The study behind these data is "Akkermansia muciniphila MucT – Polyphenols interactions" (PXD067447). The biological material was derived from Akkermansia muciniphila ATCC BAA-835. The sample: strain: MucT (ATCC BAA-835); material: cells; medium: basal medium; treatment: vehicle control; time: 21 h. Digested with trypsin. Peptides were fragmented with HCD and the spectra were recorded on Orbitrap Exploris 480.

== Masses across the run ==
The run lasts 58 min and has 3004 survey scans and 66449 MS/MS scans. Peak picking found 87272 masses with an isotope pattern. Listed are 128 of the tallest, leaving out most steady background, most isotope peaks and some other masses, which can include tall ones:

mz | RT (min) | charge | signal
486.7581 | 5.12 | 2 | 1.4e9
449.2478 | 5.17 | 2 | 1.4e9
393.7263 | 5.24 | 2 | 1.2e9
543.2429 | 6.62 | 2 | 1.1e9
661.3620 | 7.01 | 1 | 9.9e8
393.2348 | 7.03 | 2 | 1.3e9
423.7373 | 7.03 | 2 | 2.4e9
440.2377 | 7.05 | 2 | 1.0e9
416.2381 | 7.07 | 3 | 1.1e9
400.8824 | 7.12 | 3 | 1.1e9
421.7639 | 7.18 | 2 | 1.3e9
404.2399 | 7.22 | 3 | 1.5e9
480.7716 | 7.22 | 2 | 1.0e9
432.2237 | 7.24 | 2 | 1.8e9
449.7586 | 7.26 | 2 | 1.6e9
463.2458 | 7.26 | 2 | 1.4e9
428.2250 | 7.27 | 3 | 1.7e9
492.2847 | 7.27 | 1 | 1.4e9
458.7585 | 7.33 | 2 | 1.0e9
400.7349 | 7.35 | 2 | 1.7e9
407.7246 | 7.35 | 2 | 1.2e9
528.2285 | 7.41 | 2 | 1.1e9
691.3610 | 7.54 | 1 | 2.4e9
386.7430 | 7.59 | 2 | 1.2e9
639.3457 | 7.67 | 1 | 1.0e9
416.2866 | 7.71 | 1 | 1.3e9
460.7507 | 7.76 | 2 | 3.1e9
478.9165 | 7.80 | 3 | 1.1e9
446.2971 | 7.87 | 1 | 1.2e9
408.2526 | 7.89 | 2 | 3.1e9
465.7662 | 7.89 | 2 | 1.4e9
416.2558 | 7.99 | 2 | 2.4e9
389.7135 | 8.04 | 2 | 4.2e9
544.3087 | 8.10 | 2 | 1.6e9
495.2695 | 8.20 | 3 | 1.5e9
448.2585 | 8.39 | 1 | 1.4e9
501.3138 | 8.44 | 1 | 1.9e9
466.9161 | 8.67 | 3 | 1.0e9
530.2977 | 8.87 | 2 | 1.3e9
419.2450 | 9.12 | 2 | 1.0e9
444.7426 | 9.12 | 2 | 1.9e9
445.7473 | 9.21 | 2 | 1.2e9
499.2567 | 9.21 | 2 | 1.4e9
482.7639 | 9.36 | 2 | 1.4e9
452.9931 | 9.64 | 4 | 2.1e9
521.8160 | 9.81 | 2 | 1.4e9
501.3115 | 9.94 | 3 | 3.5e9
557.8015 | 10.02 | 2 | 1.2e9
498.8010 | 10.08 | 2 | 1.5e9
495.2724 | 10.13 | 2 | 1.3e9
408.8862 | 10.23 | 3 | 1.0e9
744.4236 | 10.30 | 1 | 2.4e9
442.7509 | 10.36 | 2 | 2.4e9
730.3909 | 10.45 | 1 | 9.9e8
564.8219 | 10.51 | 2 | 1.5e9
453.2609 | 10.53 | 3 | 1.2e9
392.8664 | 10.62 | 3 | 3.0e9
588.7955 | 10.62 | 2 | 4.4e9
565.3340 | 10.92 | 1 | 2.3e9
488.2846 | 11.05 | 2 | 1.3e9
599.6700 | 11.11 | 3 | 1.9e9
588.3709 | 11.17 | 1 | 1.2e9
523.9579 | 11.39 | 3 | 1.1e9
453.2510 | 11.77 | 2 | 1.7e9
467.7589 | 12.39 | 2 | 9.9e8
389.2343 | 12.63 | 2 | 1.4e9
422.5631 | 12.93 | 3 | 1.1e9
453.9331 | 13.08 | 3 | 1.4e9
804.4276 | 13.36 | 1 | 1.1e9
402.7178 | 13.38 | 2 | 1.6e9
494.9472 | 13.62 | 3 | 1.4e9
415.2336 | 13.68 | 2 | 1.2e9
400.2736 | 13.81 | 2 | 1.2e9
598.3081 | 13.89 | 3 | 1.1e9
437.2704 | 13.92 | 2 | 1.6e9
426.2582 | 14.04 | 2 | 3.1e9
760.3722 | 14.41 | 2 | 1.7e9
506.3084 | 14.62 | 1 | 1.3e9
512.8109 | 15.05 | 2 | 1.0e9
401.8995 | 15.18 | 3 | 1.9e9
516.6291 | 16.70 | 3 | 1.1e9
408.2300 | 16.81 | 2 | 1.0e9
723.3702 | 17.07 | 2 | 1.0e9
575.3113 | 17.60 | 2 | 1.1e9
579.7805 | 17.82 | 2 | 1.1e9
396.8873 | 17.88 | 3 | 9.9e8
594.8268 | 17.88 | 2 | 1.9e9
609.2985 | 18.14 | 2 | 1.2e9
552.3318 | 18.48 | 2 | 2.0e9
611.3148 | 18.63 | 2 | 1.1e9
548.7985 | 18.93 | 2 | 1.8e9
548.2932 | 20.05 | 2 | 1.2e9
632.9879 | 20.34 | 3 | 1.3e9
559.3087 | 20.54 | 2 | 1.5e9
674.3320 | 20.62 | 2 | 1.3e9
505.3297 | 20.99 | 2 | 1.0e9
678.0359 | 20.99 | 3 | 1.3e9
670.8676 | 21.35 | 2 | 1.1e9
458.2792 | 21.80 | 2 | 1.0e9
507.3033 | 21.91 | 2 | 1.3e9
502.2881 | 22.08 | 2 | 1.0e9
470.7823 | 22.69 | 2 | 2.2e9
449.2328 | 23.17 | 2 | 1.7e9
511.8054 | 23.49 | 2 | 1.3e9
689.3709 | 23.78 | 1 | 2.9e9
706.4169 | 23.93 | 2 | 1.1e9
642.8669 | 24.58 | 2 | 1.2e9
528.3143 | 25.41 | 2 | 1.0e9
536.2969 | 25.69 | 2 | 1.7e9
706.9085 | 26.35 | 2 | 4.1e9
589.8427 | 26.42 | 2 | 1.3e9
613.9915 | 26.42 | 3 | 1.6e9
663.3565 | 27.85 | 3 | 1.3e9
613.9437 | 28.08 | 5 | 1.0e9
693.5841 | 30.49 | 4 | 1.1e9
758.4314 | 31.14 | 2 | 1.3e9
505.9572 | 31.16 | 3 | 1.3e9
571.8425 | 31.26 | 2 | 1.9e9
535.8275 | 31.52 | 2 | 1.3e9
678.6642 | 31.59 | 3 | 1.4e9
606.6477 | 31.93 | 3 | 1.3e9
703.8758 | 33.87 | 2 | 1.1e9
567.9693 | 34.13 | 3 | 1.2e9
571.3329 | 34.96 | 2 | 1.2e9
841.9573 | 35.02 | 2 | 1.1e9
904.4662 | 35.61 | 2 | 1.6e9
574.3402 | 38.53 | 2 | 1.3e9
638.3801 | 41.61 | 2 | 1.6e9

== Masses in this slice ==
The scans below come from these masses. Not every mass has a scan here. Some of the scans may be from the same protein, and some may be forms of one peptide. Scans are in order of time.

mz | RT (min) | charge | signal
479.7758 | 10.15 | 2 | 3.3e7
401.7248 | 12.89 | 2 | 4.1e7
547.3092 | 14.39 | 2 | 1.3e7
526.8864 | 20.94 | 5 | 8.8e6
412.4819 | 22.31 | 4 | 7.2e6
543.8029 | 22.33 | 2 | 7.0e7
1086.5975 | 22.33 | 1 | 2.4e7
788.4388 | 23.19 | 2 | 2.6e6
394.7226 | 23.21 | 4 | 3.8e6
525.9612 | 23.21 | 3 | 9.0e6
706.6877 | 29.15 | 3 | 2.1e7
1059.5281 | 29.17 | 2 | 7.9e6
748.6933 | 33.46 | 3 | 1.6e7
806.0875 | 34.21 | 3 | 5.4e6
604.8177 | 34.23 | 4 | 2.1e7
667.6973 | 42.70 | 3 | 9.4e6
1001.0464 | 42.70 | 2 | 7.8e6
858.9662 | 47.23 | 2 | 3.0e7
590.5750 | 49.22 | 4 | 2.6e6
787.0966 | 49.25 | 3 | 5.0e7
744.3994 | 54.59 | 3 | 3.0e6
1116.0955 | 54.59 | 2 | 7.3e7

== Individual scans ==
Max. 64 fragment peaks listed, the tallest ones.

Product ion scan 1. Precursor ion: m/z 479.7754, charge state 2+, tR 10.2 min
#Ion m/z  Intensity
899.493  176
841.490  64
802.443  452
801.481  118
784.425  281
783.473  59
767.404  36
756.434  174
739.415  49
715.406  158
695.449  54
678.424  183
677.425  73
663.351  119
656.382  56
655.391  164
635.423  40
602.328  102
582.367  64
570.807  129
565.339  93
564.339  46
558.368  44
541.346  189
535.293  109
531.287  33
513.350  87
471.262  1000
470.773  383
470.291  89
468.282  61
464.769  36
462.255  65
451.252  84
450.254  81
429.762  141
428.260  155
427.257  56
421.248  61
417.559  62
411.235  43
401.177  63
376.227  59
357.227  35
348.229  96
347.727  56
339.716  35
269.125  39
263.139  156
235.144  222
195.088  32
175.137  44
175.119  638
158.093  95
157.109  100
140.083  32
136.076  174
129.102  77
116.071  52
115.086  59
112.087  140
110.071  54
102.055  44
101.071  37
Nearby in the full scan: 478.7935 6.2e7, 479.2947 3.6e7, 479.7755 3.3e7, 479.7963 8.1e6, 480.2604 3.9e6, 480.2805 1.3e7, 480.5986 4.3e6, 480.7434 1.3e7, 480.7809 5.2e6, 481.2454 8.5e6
Matches:
1) RSLAINER | 0.99
Protein: ATP-dependent zinc metalloprotease FtsH (ftsH, B2UMY1)
Fragment assignments:
ion	m/z
y(1)	175.119
y(4)	531.287
y(5)	602.328
y(6)	715.406
y(7)	802.443
b(3)	357.227
b(4)	428.260
b(5)	541.346
b(6)	655.391
b(7)	784.425
y(1)-H2O	157.109
y(1)-NH3	158.093
y(3)-NH3	401.177
b(4)-NH3	411.235
b(7)-NH3	767.404
a(5)	513.350
a(7)	756.434
precursor-H2O²⁺	470.773
precursor-NH3²⁺	471.262
imm E	102.055
imm R-NH3	112.087

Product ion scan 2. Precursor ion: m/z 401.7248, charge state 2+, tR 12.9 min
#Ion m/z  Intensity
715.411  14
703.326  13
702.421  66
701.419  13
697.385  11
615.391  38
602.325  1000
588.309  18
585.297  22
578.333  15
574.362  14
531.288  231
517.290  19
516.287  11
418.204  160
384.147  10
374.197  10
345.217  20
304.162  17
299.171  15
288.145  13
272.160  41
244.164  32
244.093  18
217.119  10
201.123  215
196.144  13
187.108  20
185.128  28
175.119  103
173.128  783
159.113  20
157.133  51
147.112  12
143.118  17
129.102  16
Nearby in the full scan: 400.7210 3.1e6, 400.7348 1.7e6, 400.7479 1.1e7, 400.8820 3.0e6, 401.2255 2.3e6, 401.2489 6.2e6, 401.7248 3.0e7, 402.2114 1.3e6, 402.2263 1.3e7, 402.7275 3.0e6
Compared with scan 1, this peptide measures about 156.10 Da lighter. The peaks in common include scan 1's y(1), y(4), y(5) and y(6). Moved by the same mass: scan 1's b(3) to 201.123 (b(2) here), b(4) to 272.160 (b(3) here).
Matches:
1) SLAINER | 0.99
Protein: ATP-dependent zinc metalloprotease FtsH (ftsH, B2UMY1)
Fragment assignments:
ion	m/z
y(1)	175.119
y(2)	304.162
y(3)	418.204
y(4)	531.288
y(5)	602.325
y(6)	715.411
b(2)	201.123
b(3)	272.160
y(5)-NH3	585.297
a(2)	173.128
a(3)	244.164
internal LA-CO	157.133
internal LA	185.128
internal NE	244.093
internal AIN	299.171

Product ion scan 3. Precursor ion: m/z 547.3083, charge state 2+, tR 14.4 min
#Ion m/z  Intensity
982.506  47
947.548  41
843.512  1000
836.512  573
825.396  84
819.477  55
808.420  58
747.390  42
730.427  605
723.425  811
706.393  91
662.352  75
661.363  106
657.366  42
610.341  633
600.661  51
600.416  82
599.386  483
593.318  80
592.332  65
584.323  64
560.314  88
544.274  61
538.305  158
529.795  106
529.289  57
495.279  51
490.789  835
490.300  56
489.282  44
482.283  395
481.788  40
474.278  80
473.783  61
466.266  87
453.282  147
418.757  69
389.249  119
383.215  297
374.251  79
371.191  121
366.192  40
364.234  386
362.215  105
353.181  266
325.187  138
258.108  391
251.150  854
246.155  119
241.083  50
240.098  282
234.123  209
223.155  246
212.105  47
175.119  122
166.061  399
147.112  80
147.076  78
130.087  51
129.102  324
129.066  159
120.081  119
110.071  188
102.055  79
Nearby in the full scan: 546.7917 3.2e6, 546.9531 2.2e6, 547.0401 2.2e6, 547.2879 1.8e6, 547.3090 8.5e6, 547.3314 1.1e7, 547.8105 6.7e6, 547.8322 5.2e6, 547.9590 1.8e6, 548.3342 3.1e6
Matches:
1) EQILQVHAR | 0.99
Protein: ATP-dependent zinc metalloprotease FtsH (ftsH, B2UMY1)
Fragment assignments:
ion	m/z
y(1)	175.119
y(2)	246.155
y(3)	383.215
y(4)	482.283
y(5)	610.341
y(6)	723.425
y(6)²⁺	362.215
y(7)	836.512
y(7)²⁺	418.757
b(2)	258.108
b(3)	371.191
y(3)-NH3	366.192
y(5)-NH3	593.318
y(6)-NH3	706.393
y(7)-NH3	819.477
y(8)-NH3	947.548
y(8)-NH3²⁺	474.278
b(2)-H2O	240.098
b(2)-NH3	241.083
b(3)-H2O	353.181
b(4)-H2O	466.266
a(1)	102.055
precursor-H2O²⁺	538.305
imm H	110.071
Another precursor seems to contribute: IHIMPIGGKK (2+), giving y(1) 147.112, b(2) 251.150, b(3) 364.234, y(4) 389.249, y(6) 599.386, y(7) 730.427, y(8) 843.512

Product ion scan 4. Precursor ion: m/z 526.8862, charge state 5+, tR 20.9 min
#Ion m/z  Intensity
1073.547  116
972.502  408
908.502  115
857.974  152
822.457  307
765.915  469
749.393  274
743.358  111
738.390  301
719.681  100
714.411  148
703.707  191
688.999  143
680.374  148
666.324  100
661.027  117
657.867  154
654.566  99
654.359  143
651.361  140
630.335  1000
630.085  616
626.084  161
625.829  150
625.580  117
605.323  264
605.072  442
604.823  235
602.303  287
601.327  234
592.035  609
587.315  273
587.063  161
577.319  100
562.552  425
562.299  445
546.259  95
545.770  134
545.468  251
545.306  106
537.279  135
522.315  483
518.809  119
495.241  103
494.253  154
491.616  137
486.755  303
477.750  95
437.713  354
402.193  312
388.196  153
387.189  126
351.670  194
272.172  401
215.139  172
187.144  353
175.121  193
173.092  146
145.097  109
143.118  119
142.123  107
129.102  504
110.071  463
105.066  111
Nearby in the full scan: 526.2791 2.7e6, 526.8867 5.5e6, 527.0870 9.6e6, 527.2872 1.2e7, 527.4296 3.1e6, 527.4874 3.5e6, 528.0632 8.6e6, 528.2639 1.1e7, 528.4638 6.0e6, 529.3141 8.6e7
Matches:
1) ITAVHEAGHAICLLKTPHSEPLHR | 0.99
Protein: ATP-dependent zinc metalloprotease FtsH (ftsH, B2UMY1)
Fragment assignments:
ion	m/z
y(1)	175.121
y(4)	522.315
y(5)	651.361
y(6)	738.390
y(8)	972.502
y(8)²⁺	486.755
y(9)	1073.547
y(9)²⁺	537.279
y(10)²⁺	601.327
y(11)²⁺	657.867
y(12)²⁺	714.411
y(13)²⁺	765.915
y(14)²⁺	822.457
y(15)²⁺	857.974
y(20)³⁺	749.393
b(2)	215.139
b(10)²⁺	494.253
b(12)²⁺	602.303
b(20)³⁺	703.707
y(8)-H2O²⁺	477.750
a(2)	187.144
imm H	110.071

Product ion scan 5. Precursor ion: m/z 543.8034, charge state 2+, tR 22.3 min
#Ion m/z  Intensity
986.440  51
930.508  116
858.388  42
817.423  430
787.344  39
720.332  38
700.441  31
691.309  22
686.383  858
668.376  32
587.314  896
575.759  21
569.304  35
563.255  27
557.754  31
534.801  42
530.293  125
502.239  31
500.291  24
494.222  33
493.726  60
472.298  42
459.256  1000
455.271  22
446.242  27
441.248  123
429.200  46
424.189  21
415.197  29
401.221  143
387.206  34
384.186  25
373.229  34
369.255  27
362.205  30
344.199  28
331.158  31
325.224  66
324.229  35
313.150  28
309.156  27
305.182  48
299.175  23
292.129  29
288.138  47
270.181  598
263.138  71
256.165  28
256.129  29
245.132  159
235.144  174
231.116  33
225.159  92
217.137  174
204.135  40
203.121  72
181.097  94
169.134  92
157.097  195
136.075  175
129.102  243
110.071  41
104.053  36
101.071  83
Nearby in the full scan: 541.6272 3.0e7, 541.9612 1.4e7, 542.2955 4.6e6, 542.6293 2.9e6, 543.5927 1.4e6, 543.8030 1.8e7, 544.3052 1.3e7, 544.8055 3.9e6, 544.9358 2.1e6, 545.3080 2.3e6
Matches:
1) GVLMVGAPGTGK | 0.99
Protein: ATP-dependent zinc metalloprotease FtsH (ftsH, B2UMY1)
Fragment assignments:
ion	m/z
y(2)	204.135
y(3)	305.182
y(4)	362.205
y(5)	459.256
y(6)	530.293
y(7)	587.314
y(8)	686.383
y(9)	817.423
y(10)	930.508
b(2)	157.097
b(3)	270.181
b(4)	401.221
b(5)	500.291
y(5)-H2O	441.248
y(7)-H2O	569.304
y(8)-H2O	668.376
a(2)	129.102
a(4)	373.229
a(5)	472.298
precursor-H2O²⁺	534.801
internal MV-CO	203.121
internal LM-CO	217.137
internal MV	231.116
internal LM	245.132
internal PGT	256.129
internal MVG	288.138
internal PGTG	313.150
internal VLM	344.199
imm M	104.053

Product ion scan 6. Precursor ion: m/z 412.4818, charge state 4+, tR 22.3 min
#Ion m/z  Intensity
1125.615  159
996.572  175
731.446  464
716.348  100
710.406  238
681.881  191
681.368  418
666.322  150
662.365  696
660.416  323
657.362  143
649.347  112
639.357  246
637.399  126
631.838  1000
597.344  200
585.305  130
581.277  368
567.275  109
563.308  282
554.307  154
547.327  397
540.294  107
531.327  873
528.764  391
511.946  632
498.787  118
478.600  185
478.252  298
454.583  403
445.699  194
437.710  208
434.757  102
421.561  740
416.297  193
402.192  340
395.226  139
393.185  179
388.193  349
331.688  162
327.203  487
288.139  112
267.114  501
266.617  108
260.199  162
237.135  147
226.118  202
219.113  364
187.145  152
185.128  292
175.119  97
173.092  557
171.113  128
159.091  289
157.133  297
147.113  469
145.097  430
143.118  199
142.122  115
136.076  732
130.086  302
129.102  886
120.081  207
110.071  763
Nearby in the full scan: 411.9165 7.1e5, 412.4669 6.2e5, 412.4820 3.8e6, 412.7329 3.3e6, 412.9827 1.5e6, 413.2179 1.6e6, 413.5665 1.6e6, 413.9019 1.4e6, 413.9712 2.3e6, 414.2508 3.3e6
Matches:
1) ITAVHEAGHAIC(+71.04)LLK | 0.75
Protein: ATP-dependent zinc metalloprotease FtsH (ftsH, B2UMY1), if the peptide is right
Fragment assignments:
ion	m/z
y(1)	147.113
y(2)	260.199
y(3)²⁺	187.145
y(4)	547.327
y(5)	660.416
y(6)	731.446
y(7)²⁺	434.757
y(9)	996.572
y(9)²⁺	498.787
y(10)	1125.615
y(10)²⁺	563.308
y(11)²⁺	631.838
y(11)³⁺	421.561
y(12)²⁺	681.368
y(12)³⁺	454.583
y(14)³⁺	511.946
y(1)-H2O	129.102
y(1)-NH3	130.086
y(10)-H2O²⁺	554.307
imm H	110.071

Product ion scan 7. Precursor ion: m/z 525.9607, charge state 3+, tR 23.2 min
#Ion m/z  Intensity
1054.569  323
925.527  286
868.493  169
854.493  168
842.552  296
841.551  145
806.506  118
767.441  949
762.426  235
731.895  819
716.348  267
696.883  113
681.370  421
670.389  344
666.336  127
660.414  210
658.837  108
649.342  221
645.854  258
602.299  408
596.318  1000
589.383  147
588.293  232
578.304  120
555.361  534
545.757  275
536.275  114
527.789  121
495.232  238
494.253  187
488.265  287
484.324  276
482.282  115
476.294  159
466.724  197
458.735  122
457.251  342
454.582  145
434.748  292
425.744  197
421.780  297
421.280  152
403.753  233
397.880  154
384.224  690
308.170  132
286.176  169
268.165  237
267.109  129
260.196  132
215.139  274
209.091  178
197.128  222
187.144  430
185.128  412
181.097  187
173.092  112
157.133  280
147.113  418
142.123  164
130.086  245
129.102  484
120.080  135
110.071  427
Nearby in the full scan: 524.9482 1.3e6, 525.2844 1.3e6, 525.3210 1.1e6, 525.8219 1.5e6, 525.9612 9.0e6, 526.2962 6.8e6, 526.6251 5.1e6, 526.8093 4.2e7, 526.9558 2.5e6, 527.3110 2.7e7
Against scan 4, this peptide measures about 1054.53 Da lighter. Recurring here: scan 4's b(2), b(10)²⁺ and b(12)²⁺. Shifted by that mass, divided by the ion's charge: that scan's y(12)²⁺ to 187.144 (y(3)²⁺ here).
Matches:
1) ITAVHEAGHAICLLK | 0.99
Protein: ATP-dependent zinc metalloprotease FtsH (ftsH, B2UMY1)
Fragment assignments:
ion	m/z
y(1)	147.113
y(2)	260.196
y(3)²⁺	187.144
y(4)	476.294
y(6)	660.414
y(8)	854.493
y(9)	925.527
y(10)	1054.569
y(10)²⁺	527.789
y(11)²⁺	596.318
y(12)²⁺	645.854
y(13)²⁺	681.370
y(13)³⁺	454.582
y(14)²⁺	731.895
y(14)³⁺	488.265
b(2)	215.139
b(3)	286.176
b(9)²⁺	458.735
b(10)²⁺	494.253
b(12)²⁺	602.299
b(13)²⁺	658.837
y(1)-H2O	129.102
y(1)-NH3	130.086
b(2)-H2O	197.128
b(3)-H2O	268.165
internal TA	173.092
internal HE	267.109
internal AVH	308.170
imm H	110.071
Another precursor seems to contribute: ALTPDAPVLR (2+), giving b(2) 185.128, y(4) 484.324, y(5) 555.361, y(6) 670.389, y(7) 767.441, y(8) 868.493

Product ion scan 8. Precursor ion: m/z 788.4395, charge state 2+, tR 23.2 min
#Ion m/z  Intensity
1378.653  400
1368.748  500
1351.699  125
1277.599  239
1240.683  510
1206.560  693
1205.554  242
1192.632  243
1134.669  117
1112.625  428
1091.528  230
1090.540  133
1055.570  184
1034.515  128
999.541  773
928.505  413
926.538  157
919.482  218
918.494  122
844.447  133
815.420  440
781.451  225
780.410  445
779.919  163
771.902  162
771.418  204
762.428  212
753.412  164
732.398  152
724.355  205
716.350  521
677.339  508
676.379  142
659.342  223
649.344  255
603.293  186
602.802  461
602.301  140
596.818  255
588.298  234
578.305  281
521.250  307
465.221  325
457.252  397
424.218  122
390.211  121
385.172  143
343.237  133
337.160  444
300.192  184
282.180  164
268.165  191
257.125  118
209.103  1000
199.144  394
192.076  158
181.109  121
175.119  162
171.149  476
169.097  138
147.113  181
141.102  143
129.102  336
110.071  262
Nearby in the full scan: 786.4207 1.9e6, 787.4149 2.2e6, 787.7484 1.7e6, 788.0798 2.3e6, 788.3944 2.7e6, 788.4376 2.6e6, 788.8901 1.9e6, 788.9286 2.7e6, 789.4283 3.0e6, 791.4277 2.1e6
Matches:
1) ITAVHEAGHAICLLK | 0.60
2) SPAAAATGKRPAPQPR | 0.10
The evidence is split between these peptides.
Protein: ATP-dependent zinc metalloprotease FtsH (ftsH, B2UMY1), if the peptide is right
Fragment assignments under the best match:
ion	m/z
y(1)	147.113
b(8)²⁺	390.211
b(12)²⁺	602.301
y(1)-H2O	129.102
b(3)-H2O	268.165
precursor-NH3²⁺	779.919
imm H	110.071

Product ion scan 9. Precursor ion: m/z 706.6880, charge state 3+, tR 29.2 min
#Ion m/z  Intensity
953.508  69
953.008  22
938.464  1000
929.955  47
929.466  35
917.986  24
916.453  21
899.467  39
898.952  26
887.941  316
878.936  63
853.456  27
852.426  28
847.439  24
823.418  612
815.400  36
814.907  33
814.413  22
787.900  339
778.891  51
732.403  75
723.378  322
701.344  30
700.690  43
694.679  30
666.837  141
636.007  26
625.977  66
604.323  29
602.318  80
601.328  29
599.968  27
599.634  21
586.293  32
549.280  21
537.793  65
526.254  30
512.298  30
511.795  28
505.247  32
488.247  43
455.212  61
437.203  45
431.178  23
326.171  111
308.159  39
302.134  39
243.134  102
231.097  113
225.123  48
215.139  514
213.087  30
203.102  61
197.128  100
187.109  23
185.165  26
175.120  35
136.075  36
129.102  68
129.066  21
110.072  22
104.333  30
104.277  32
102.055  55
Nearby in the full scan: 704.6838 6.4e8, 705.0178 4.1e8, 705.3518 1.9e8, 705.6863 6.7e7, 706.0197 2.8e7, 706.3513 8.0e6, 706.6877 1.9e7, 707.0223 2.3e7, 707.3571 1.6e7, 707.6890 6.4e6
Matches:
1) EITEAELEEARDKVSWGR | 0.99
Protein: ATP-dependent zinc metalloprotease FtsH (ftsH, B2UMY1)
Fragment assignments:
ion	m/z
y(1)	175.120
y(4)	505.247
y(5)	604.323
y(7)	847.439
y(9)²⁺	537.793
y(10)²⁺	602.318
y(11)²⁺	666.837
y(12)²⁺	723.378
y(13)²⁺	787.900
y(14)²⁺	823.418
y(15)²⁺	887.941
y(16)²⁺	938.464
y(16)³⁺	625.977
b(2)	243.134
y(13)-H2O²⁺	778.891
y(14)-H2O²⁺	814.413
y(14)-NH3²⁺	814.907
y(15)-H2O²⁺	878.936
y(16)-H2O²⁺	929.466
y(16)-NH3²⁺	929.955
b(2)-H2O	225.123
b(3)-H2O	326.171
b(4)-H2O	455.212
b(5)-H2O	526.254
a(1)	102.055
a(2)	215.139
precursor-H2O³⁺	700.690
internal VS	187.109
internal TE-CO	203.102
internal TE-H2O	213.087
internal TE	231.097
internal TEA	302.134
internal TEAE	431.178

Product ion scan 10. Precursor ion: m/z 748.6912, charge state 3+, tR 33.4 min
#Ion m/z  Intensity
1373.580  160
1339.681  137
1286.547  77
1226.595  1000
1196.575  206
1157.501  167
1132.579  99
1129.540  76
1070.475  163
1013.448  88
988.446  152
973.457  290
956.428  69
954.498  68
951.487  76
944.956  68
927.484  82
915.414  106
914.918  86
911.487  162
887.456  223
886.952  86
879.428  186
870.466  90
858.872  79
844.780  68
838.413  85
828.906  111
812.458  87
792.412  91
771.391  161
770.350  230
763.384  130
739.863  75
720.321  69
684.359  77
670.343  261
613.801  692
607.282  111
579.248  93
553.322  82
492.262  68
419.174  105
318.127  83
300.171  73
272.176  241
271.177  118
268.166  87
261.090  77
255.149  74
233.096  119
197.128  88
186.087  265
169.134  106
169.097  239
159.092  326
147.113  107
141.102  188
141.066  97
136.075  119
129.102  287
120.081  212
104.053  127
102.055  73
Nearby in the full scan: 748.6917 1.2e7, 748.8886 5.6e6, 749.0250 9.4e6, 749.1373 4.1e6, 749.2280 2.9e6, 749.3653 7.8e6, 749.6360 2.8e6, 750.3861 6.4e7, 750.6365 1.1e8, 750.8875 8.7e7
Matches:
1) GGALGMTMWLPSDDKMHQLR | 0.90
Protein: ATP-dependent zinc metalloprotease FtsH (ftsH, B2UMY1)
Fragment assignments:
ion	m/z
y(4)	553.322
y(5)	684.359
y(6)	812.458
y(7)	927.484
y(9)	1129.540
y(10)	1226.595
y(10)²⁺	613.801
y(11)	1339.681
y(11)²⁺	670.343
y(12)²⁺	763.384
y(13)²⁺	828.906
y(14)²⁺	879.428
y(15)²⁺	944.956
y(16)²⁺	973.457
b(3)	186.087
b(17)²⁺	914.918
y(2)-NH3	271.177
internal MT	233.096
internal WL-CO	272.176
internal WL	300.171
internal MW	318.127
internal TMW	419.174
imm M	104.053
imm W	159.092
b(17)²⁺ M+1	915.414

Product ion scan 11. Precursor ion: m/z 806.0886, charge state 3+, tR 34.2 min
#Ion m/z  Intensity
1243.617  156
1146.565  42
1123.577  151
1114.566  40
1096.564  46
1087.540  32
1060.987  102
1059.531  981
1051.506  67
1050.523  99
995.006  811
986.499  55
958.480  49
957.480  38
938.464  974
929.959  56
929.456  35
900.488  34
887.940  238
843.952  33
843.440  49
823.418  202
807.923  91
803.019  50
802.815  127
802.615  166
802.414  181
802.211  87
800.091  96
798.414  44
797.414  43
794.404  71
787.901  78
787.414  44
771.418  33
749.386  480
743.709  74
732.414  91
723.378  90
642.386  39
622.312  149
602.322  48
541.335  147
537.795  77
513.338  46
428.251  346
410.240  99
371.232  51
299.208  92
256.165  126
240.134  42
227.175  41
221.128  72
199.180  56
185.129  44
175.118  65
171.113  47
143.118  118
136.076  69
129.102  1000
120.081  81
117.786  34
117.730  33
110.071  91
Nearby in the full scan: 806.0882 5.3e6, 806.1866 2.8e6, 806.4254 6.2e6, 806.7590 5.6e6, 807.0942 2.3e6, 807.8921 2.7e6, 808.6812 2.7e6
Against scan 9, the neutral mass is about 298.20 Da heavier. Recurring here: that scan's y(1), y(9)²⁺, y(10)²⁺, y(12)²⁺, y(13)²⁺, y(14)²⁺, y(15)²⁺ and y(16)²⁺. Moved by the same mass: scan 9's b(2) to 541.335 (b(5) here).
Matches:
1) GLKEITEAELEEARDKVSWGR | 0.99
Protein: ATP-dependent zinc metalloprotease FtsH (ftsH, B2UMY1)
Fragment assignments:
ion	m/z
y(1)	175.118
y(6)	732.414
y(9)²⁺	537.795
y(10)²⁺	602.322
y(12)²⁺	723.378
y(13)²⁺	787.901
y(14)²⁺	823.418
y(15)²⁺	887.940
y(16)²⁺	938.464
y(17)²⁺	995.006
y(18)²⁺	1059.531
y(19)²⁺	1123.577
y(19)³⁺	749.386
b(2)	171.113
b(3)	299.208
b(4)	428.251
b(5)	541.335
b(6)	642.386
b(7)	771.418
y(16)-H2O²⁺	929.456
y(16)-NH3²⁺	929.959
y(18)-H2O²⁺	1050.523
y(19)-H2O²⁺	1114.566
b(4)-H2O	410.240
a(2)	143.118
a(5)	513.338
precursor-H2O³⁺	800.091
internal LKE	371.232

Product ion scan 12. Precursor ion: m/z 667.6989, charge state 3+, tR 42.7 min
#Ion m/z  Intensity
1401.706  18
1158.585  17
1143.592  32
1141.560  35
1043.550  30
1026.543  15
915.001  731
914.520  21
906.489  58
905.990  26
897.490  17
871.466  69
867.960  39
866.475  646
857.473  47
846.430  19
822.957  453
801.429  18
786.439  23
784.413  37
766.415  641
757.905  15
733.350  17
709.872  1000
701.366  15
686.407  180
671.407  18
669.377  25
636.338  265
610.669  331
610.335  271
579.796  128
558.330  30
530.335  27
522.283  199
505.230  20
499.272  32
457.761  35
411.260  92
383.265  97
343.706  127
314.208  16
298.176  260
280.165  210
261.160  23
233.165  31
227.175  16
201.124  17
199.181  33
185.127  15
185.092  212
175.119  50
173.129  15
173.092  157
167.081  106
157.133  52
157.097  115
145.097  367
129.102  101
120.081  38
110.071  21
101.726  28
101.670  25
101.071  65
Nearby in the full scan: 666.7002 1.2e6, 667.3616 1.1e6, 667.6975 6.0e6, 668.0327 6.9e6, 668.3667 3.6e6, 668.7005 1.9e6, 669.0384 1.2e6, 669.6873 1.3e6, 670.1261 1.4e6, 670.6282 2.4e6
Matches:
1) TAPSLIFIDEIDAVGRQR | 0.99
Protein: ATP-dependent zinc metalloprotease FtsH (ftsH, B2UMY1)
Fragment assignments:
ion	m/z
y(1)	175.119
y(6)	686.407
y(6)²⁺	343.706
y(7)	801.429
y(8)	914.520
y(8)²⁺	457.761
y(9)	1043.550
y(9)²⁺	522.283
y(10)	1158.585
y(10)²⁺	579.796
y(11)²⁺	636.338
y(12)²⁺	709.872
y(13)²⁺	766.415
y(14)²⁺	822.957
y(15)²⁺	866.475
y(16)²⁺	915.001
y(16)³⁺	610.335
b(2)	173.092
y(4)-NH3	499.272
y(6)-NH3	669.377
y(7)-NH3	784.413
y(8)-NH3	897.490
y(10)-NH3	1141.560
y(12)-NH3	1401.706
y(12)-NH3²⁺	701.366
y(13)-NH3²⁺	757.905
y(15)-H2O²⁺	857.473
y(16)-H2O²⁺	905.990
y(16)-NH3²⁺	906.489
a(2)	145.097
internal VG-CO	129.102
internal VG	157.097
internal PS-H2O	167.081
internal SL-CO	173.129
internal PS	185.092
internal LI-CO	199.181
internal SL	201.124
internal LI	227.175
internal IF-CO	233.165
internal IF	261.160
internal PSL-H2O	280.165
internal PSL	298.176
internal SLI	314.208
internal PSLI	411.260
internal FIDE	505.230
internal PSLIF	558.330
imm Q	101.071
imm F	120.081
y(16)³⁺ M+1	610.669

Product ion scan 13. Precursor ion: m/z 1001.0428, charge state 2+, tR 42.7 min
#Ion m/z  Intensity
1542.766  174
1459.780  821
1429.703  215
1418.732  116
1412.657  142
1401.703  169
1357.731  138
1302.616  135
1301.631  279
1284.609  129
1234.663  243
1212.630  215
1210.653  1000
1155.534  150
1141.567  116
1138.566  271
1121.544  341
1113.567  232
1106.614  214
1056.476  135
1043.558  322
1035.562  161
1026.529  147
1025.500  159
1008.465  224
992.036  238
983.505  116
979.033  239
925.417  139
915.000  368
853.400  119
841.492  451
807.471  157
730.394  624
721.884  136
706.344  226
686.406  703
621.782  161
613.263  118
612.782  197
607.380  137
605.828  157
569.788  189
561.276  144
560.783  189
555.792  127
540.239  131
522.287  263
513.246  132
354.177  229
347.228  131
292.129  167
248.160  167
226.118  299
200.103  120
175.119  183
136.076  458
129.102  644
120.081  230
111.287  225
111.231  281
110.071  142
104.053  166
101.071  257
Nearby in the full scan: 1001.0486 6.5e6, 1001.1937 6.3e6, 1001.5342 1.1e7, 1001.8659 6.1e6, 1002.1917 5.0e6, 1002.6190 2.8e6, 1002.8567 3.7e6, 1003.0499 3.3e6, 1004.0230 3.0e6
Same neutral mass as scan 12, at another charge and at about the same time. Recurring here: scan 12's y(1), y(6), y(9), y(9)²⁺ and y(16)²⁺.
Matches:
1) TAPSLIFIDEIDAVGRQR | 0.90
Protein: ATP-dependent zinc metalloprotease FtsH (ftsH, B2UMY1)
Fragment assignments:
ion	m/z
y(1)	175.119
y(6)	686.406
y(9)	1043.558
y(9)²⁺	522.287
y(12)	1418.732
y(16)²⁺	915.000
y(9)-NH3	1026.529
y(10)-NH3	1141.567
y(12)-NH3	1401.703
precursor-H2O²⁺	992.036
imm Q	101.071
imm F	120.081

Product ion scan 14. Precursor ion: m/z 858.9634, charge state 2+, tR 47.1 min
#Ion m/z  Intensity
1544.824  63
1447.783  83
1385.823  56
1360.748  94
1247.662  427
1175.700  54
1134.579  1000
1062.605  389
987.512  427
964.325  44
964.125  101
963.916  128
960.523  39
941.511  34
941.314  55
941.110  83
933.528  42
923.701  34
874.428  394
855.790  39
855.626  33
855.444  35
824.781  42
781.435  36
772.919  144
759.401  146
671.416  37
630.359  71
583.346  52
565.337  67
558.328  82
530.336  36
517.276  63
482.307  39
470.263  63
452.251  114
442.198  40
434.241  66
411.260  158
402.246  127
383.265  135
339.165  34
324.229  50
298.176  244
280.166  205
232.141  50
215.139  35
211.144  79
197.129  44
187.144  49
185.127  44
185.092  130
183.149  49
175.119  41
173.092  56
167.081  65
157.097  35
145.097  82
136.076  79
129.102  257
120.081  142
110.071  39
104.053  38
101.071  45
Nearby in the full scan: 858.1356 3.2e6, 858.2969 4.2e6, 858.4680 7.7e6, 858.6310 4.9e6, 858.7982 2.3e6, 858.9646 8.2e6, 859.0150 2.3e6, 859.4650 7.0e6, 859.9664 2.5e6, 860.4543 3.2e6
Against scan 13, this peptide measures about 284.16 Da lighter. Recurring here: scan 13's y(1). Shifted by that mass, divided by the ion's charge: scan 13's y(6) to 402.246 (y(4) here), y(9) to 759.401 (y(7) here), y(12) to 1134.579 (y(10) here), y(16)²⁺ to 772.919 (y(14)²⁺ here).
Matches:
1) TAPSLIFIDEIDAVGR | 0.99
Protein: ATP-dependent zinc metalloprotease FtsH (ftsH, B2UMY1)
Fragment assignments:
ion	m/z
y(1)	175.119
y(2)	232.141
y(4)	402.246
y(5)	517.276
y(6)	630.359
y(7)	759.401
y(8)	874.428
y(9)	987.512
y(10)	1134.579
y(11)	1247.662
y(12)	1360.748
y(13)	1447.783
y(14)	1544.824
y(14)²⁺	772.919
b(2)	173.092
b(5)	470.263
b(6)	583.346
b(4)-H2O	339.165
b(5)-H2O	452.251
b(6)-H2O	565.337
a(2)	145.097
internal VG-CO	129.102
internal VG	157.097
internal PS-H2O	167.081
internal PS	185.092
internal PSL-H2O	280.166
internal PSL	298.176
internal PSLI	411.260
internal PSLIF	558.328
internal PSLIFI	671.416
imm F	120.081
Another precursor seems to contribute: LAFPILPALANNPPLR (2+), giving b(2) 185.127, y(4) 482.307, y(7) 781.435, y(10) 1062.605, y(13) 1385.823

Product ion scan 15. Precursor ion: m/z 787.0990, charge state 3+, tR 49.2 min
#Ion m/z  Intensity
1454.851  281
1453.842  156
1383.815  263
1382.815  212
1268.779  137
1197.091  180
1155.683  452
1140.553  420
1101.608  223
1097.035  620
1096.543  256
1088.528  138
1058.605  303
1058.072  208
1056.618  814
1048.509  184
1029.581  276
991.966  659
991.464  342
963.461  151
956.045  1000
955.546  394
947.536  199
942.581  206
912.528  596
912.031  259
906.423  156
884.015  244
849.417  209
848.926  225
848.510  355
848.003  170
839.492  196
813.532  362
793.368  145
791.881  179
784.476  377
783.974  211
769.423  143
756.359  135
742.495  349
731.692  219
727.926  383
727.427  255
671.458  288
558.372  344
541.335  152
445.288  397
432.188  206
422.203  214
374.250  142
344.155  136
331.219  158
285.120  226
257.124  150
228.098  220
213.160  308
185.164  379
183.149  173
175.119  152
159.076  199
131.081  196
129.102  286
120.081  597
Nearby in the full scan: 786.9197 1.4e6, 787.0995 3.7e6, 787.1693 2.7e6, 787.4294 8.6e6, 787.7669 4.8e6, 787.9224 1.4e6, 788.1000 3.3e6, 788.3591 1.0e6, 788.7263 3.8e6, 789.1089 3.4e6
Matches:
1) GTSGFSGAQLANLVNEAALLAARK | 0.99
Protein: ATP-dependent zinc metalloprotease FtsH (ftsH, B2UMY1)
Fragment assignments:
ion	m/z
y(3)	374.250
y(4)	445.288
y(5)	558.372
y(6)	671.458
y(7)	742.495
y(8)	813.532
y(9)	942.581
y(10)	1056.618
y(11)	1155.683
y(12)	1268.779
y(13)	1382.815
y(14)	1453.842
y(14)²⁺	727.427
y(15)²⁺	783.974
y(16)²⁺	848.003
y(18)²⁺	912.031
y(19)²⁺	955.546
b(2)	159.076
b(10)	906.423
y(1)-H2O	129.102
y(16)-NH3²⁺	839.492
b(3)-H2O	228.098
b(4)-H2O	285.120
b(5)-H2O	432.188
a(2)	131.081
internal LV-CO	185.164
internal LV	213.160
internal GAQ	257.124
internal SGAQ	344.155
imm F	120.081
y(14)²⁺ M+1	727.926
y(15)²⁺ M+1	784.476
y(13) M+1	1383.815

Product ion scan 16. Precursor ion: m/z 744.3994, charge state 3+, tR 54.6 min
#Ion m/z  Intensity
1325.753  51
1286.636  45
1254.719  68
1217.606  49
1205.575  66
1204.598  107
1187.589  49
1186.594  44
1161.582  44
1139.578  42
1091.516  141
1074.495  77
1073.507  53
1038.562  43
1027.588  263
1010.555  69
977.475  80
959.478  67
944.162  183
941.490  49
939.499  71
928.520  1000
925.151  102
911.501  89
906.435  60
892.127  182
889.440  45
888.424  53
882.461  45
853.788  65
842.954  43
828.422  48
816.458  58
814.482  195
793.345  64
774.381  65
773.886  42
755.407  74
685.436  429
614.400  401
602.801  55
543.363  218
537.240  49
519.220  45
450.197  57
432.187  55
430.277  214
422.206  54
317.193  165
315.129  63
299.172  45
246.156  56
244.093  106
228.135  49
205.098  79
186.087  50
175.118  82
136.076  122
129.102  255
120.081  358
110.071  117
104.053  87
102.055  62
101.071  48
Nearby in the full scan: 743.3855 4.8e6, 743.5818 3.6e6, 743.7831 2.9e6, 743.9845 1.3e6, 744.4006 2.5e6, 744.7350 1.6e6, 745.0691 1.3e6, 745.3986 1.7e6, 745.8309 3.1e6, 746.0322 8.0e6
Relative to scan 15, the neutral mass is about 128.10 Da lighter. Recurring here: that scan's b(10). Moved by the same mass: scan 15's y(3) to 246.156 (y(2) here), y(4) to 317.193 (y(3) here), y(5) to 430.277 (y(4) here), y(6) to 543.363 (y(5) here), y(7) to 614.400 (y(6) here).
Matches:
1) GTSGFSGAQLANLVNEAALLAAR | 0.99
Protein: ATP-dependent zinc metalloprotease FtsH (ftsH, B2UMY1)
Fragment assignments:
ion	m/z
y(1)	175.118
y(2)	246.156
y(3)	317.193
y(4)	430.277
y(5)	543.363
y(6)	614.400
y(7)	685.436
y(8)	814.482
y(9)	928.520
y(10)	1027.588
y(12)	1254.719
y(13)	1325.753
b(5)	450.197
b(6)	537.240
b(9)	793.345
b(10)	906.435
b(11)	977.475
b(12)	1091.516
b(13)	1204.598
y(9)-NH3	911.501
y(10)-NH3	1010.555
b(5)-H2O	432.187
b(6)-H2O	519.220
b(10)-H2O	888.424
b(12)-H2O	1073.507
b(12)-NH3	1074.495
b(13)-H2O	1186.594
b(13)-NH3	1187.589
b(14)-NH3	1286.636
a(5)	422.206
internal AN	186.087
internal GF	205.098
internal NL	228.135
internal NE	244.093
internal LAN	299.172
internal NEA	315.129
imm Q	101.071
imm E	102.055
imm F	120.081

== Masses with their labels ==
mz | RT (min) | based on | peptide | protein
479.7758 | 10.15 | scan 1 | RSLAINER | ftsH
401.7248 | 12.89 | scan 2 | SLAINER | ftsH
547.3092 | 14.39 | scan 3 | EQILQVHAR | ftsH
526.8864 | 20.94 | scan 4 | ITAVHEAGHAICLLKTPHSEPLHR | ftsH
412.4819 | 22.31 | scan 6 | ITAVHEAGHAIC(+71.04)LLK (uncertain) | ftsH, if the peptide is right
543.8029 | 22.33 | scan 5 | GVLMVGAPGTGK | ftsH
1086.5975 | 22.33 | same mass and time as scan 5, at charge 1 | GVLMVGAPGTGK | ftsH
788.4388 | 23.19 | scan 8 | ITAVHEAGHAICLLK (uncertain) | ftsH, if the peptide is right
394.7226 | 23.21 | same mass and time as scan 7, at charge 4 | ITAVHEAGHAICLLK | ftsH
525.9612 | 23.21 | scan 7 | ITAVHEAGHAICLLK | ftsH
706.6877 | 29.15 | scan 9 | EITEAELEEARDKVSWGR | ftsH
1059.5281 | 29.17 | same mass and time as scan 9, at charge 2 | EITEAELEEARDKVSWGR | ftsH
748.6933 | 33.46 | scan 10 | GGALGMTMWLPSDDKMHQLR | ftsH
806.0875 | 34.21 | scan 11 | GLKEITEAELEEARDKVSWGR | ftsH
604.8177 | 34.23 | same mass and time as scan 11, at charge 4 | GLKEITEAELEEARDKVSWGR | ftsH
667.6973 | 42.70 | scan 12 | TAPSLIFIDEIDAVGRQR | ftsH
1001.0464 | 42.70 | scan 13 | TAPSLIFIDEIDAVGRQR | ftsH
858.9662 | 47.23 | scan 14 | TAPSLIFIDEIDAVGR | ftsH
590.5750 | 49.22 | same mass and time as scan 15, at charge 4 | GTSGFSGAQLANLVNEAALLAARK | ftsH
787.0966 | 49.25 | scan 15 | GTSGFSGAQLANLVNEAALLAARK | ftsH
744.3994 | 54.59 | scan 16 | GTSGFSGAQLANLVNEAALLAAR | ftsH
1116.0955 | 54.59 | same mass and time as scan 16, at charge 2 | GTSGFSGAQLANLVNEAALLAAR | ftsH

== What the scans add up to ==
- Scans 1, 2, 3, 4, 5, 7, 9, 10, 11, 12, 13, 14, 15 and 16: 13 peptides of ATP-dependent zinc metalloprotease FtsH (ftsH, B2UMY1). These scans cover residues 328-339, 384-401, 469-477, 493-537, 540-547, 551-574 and 581-600 of its 812 residues. Scans 6 and 8 may belong here too.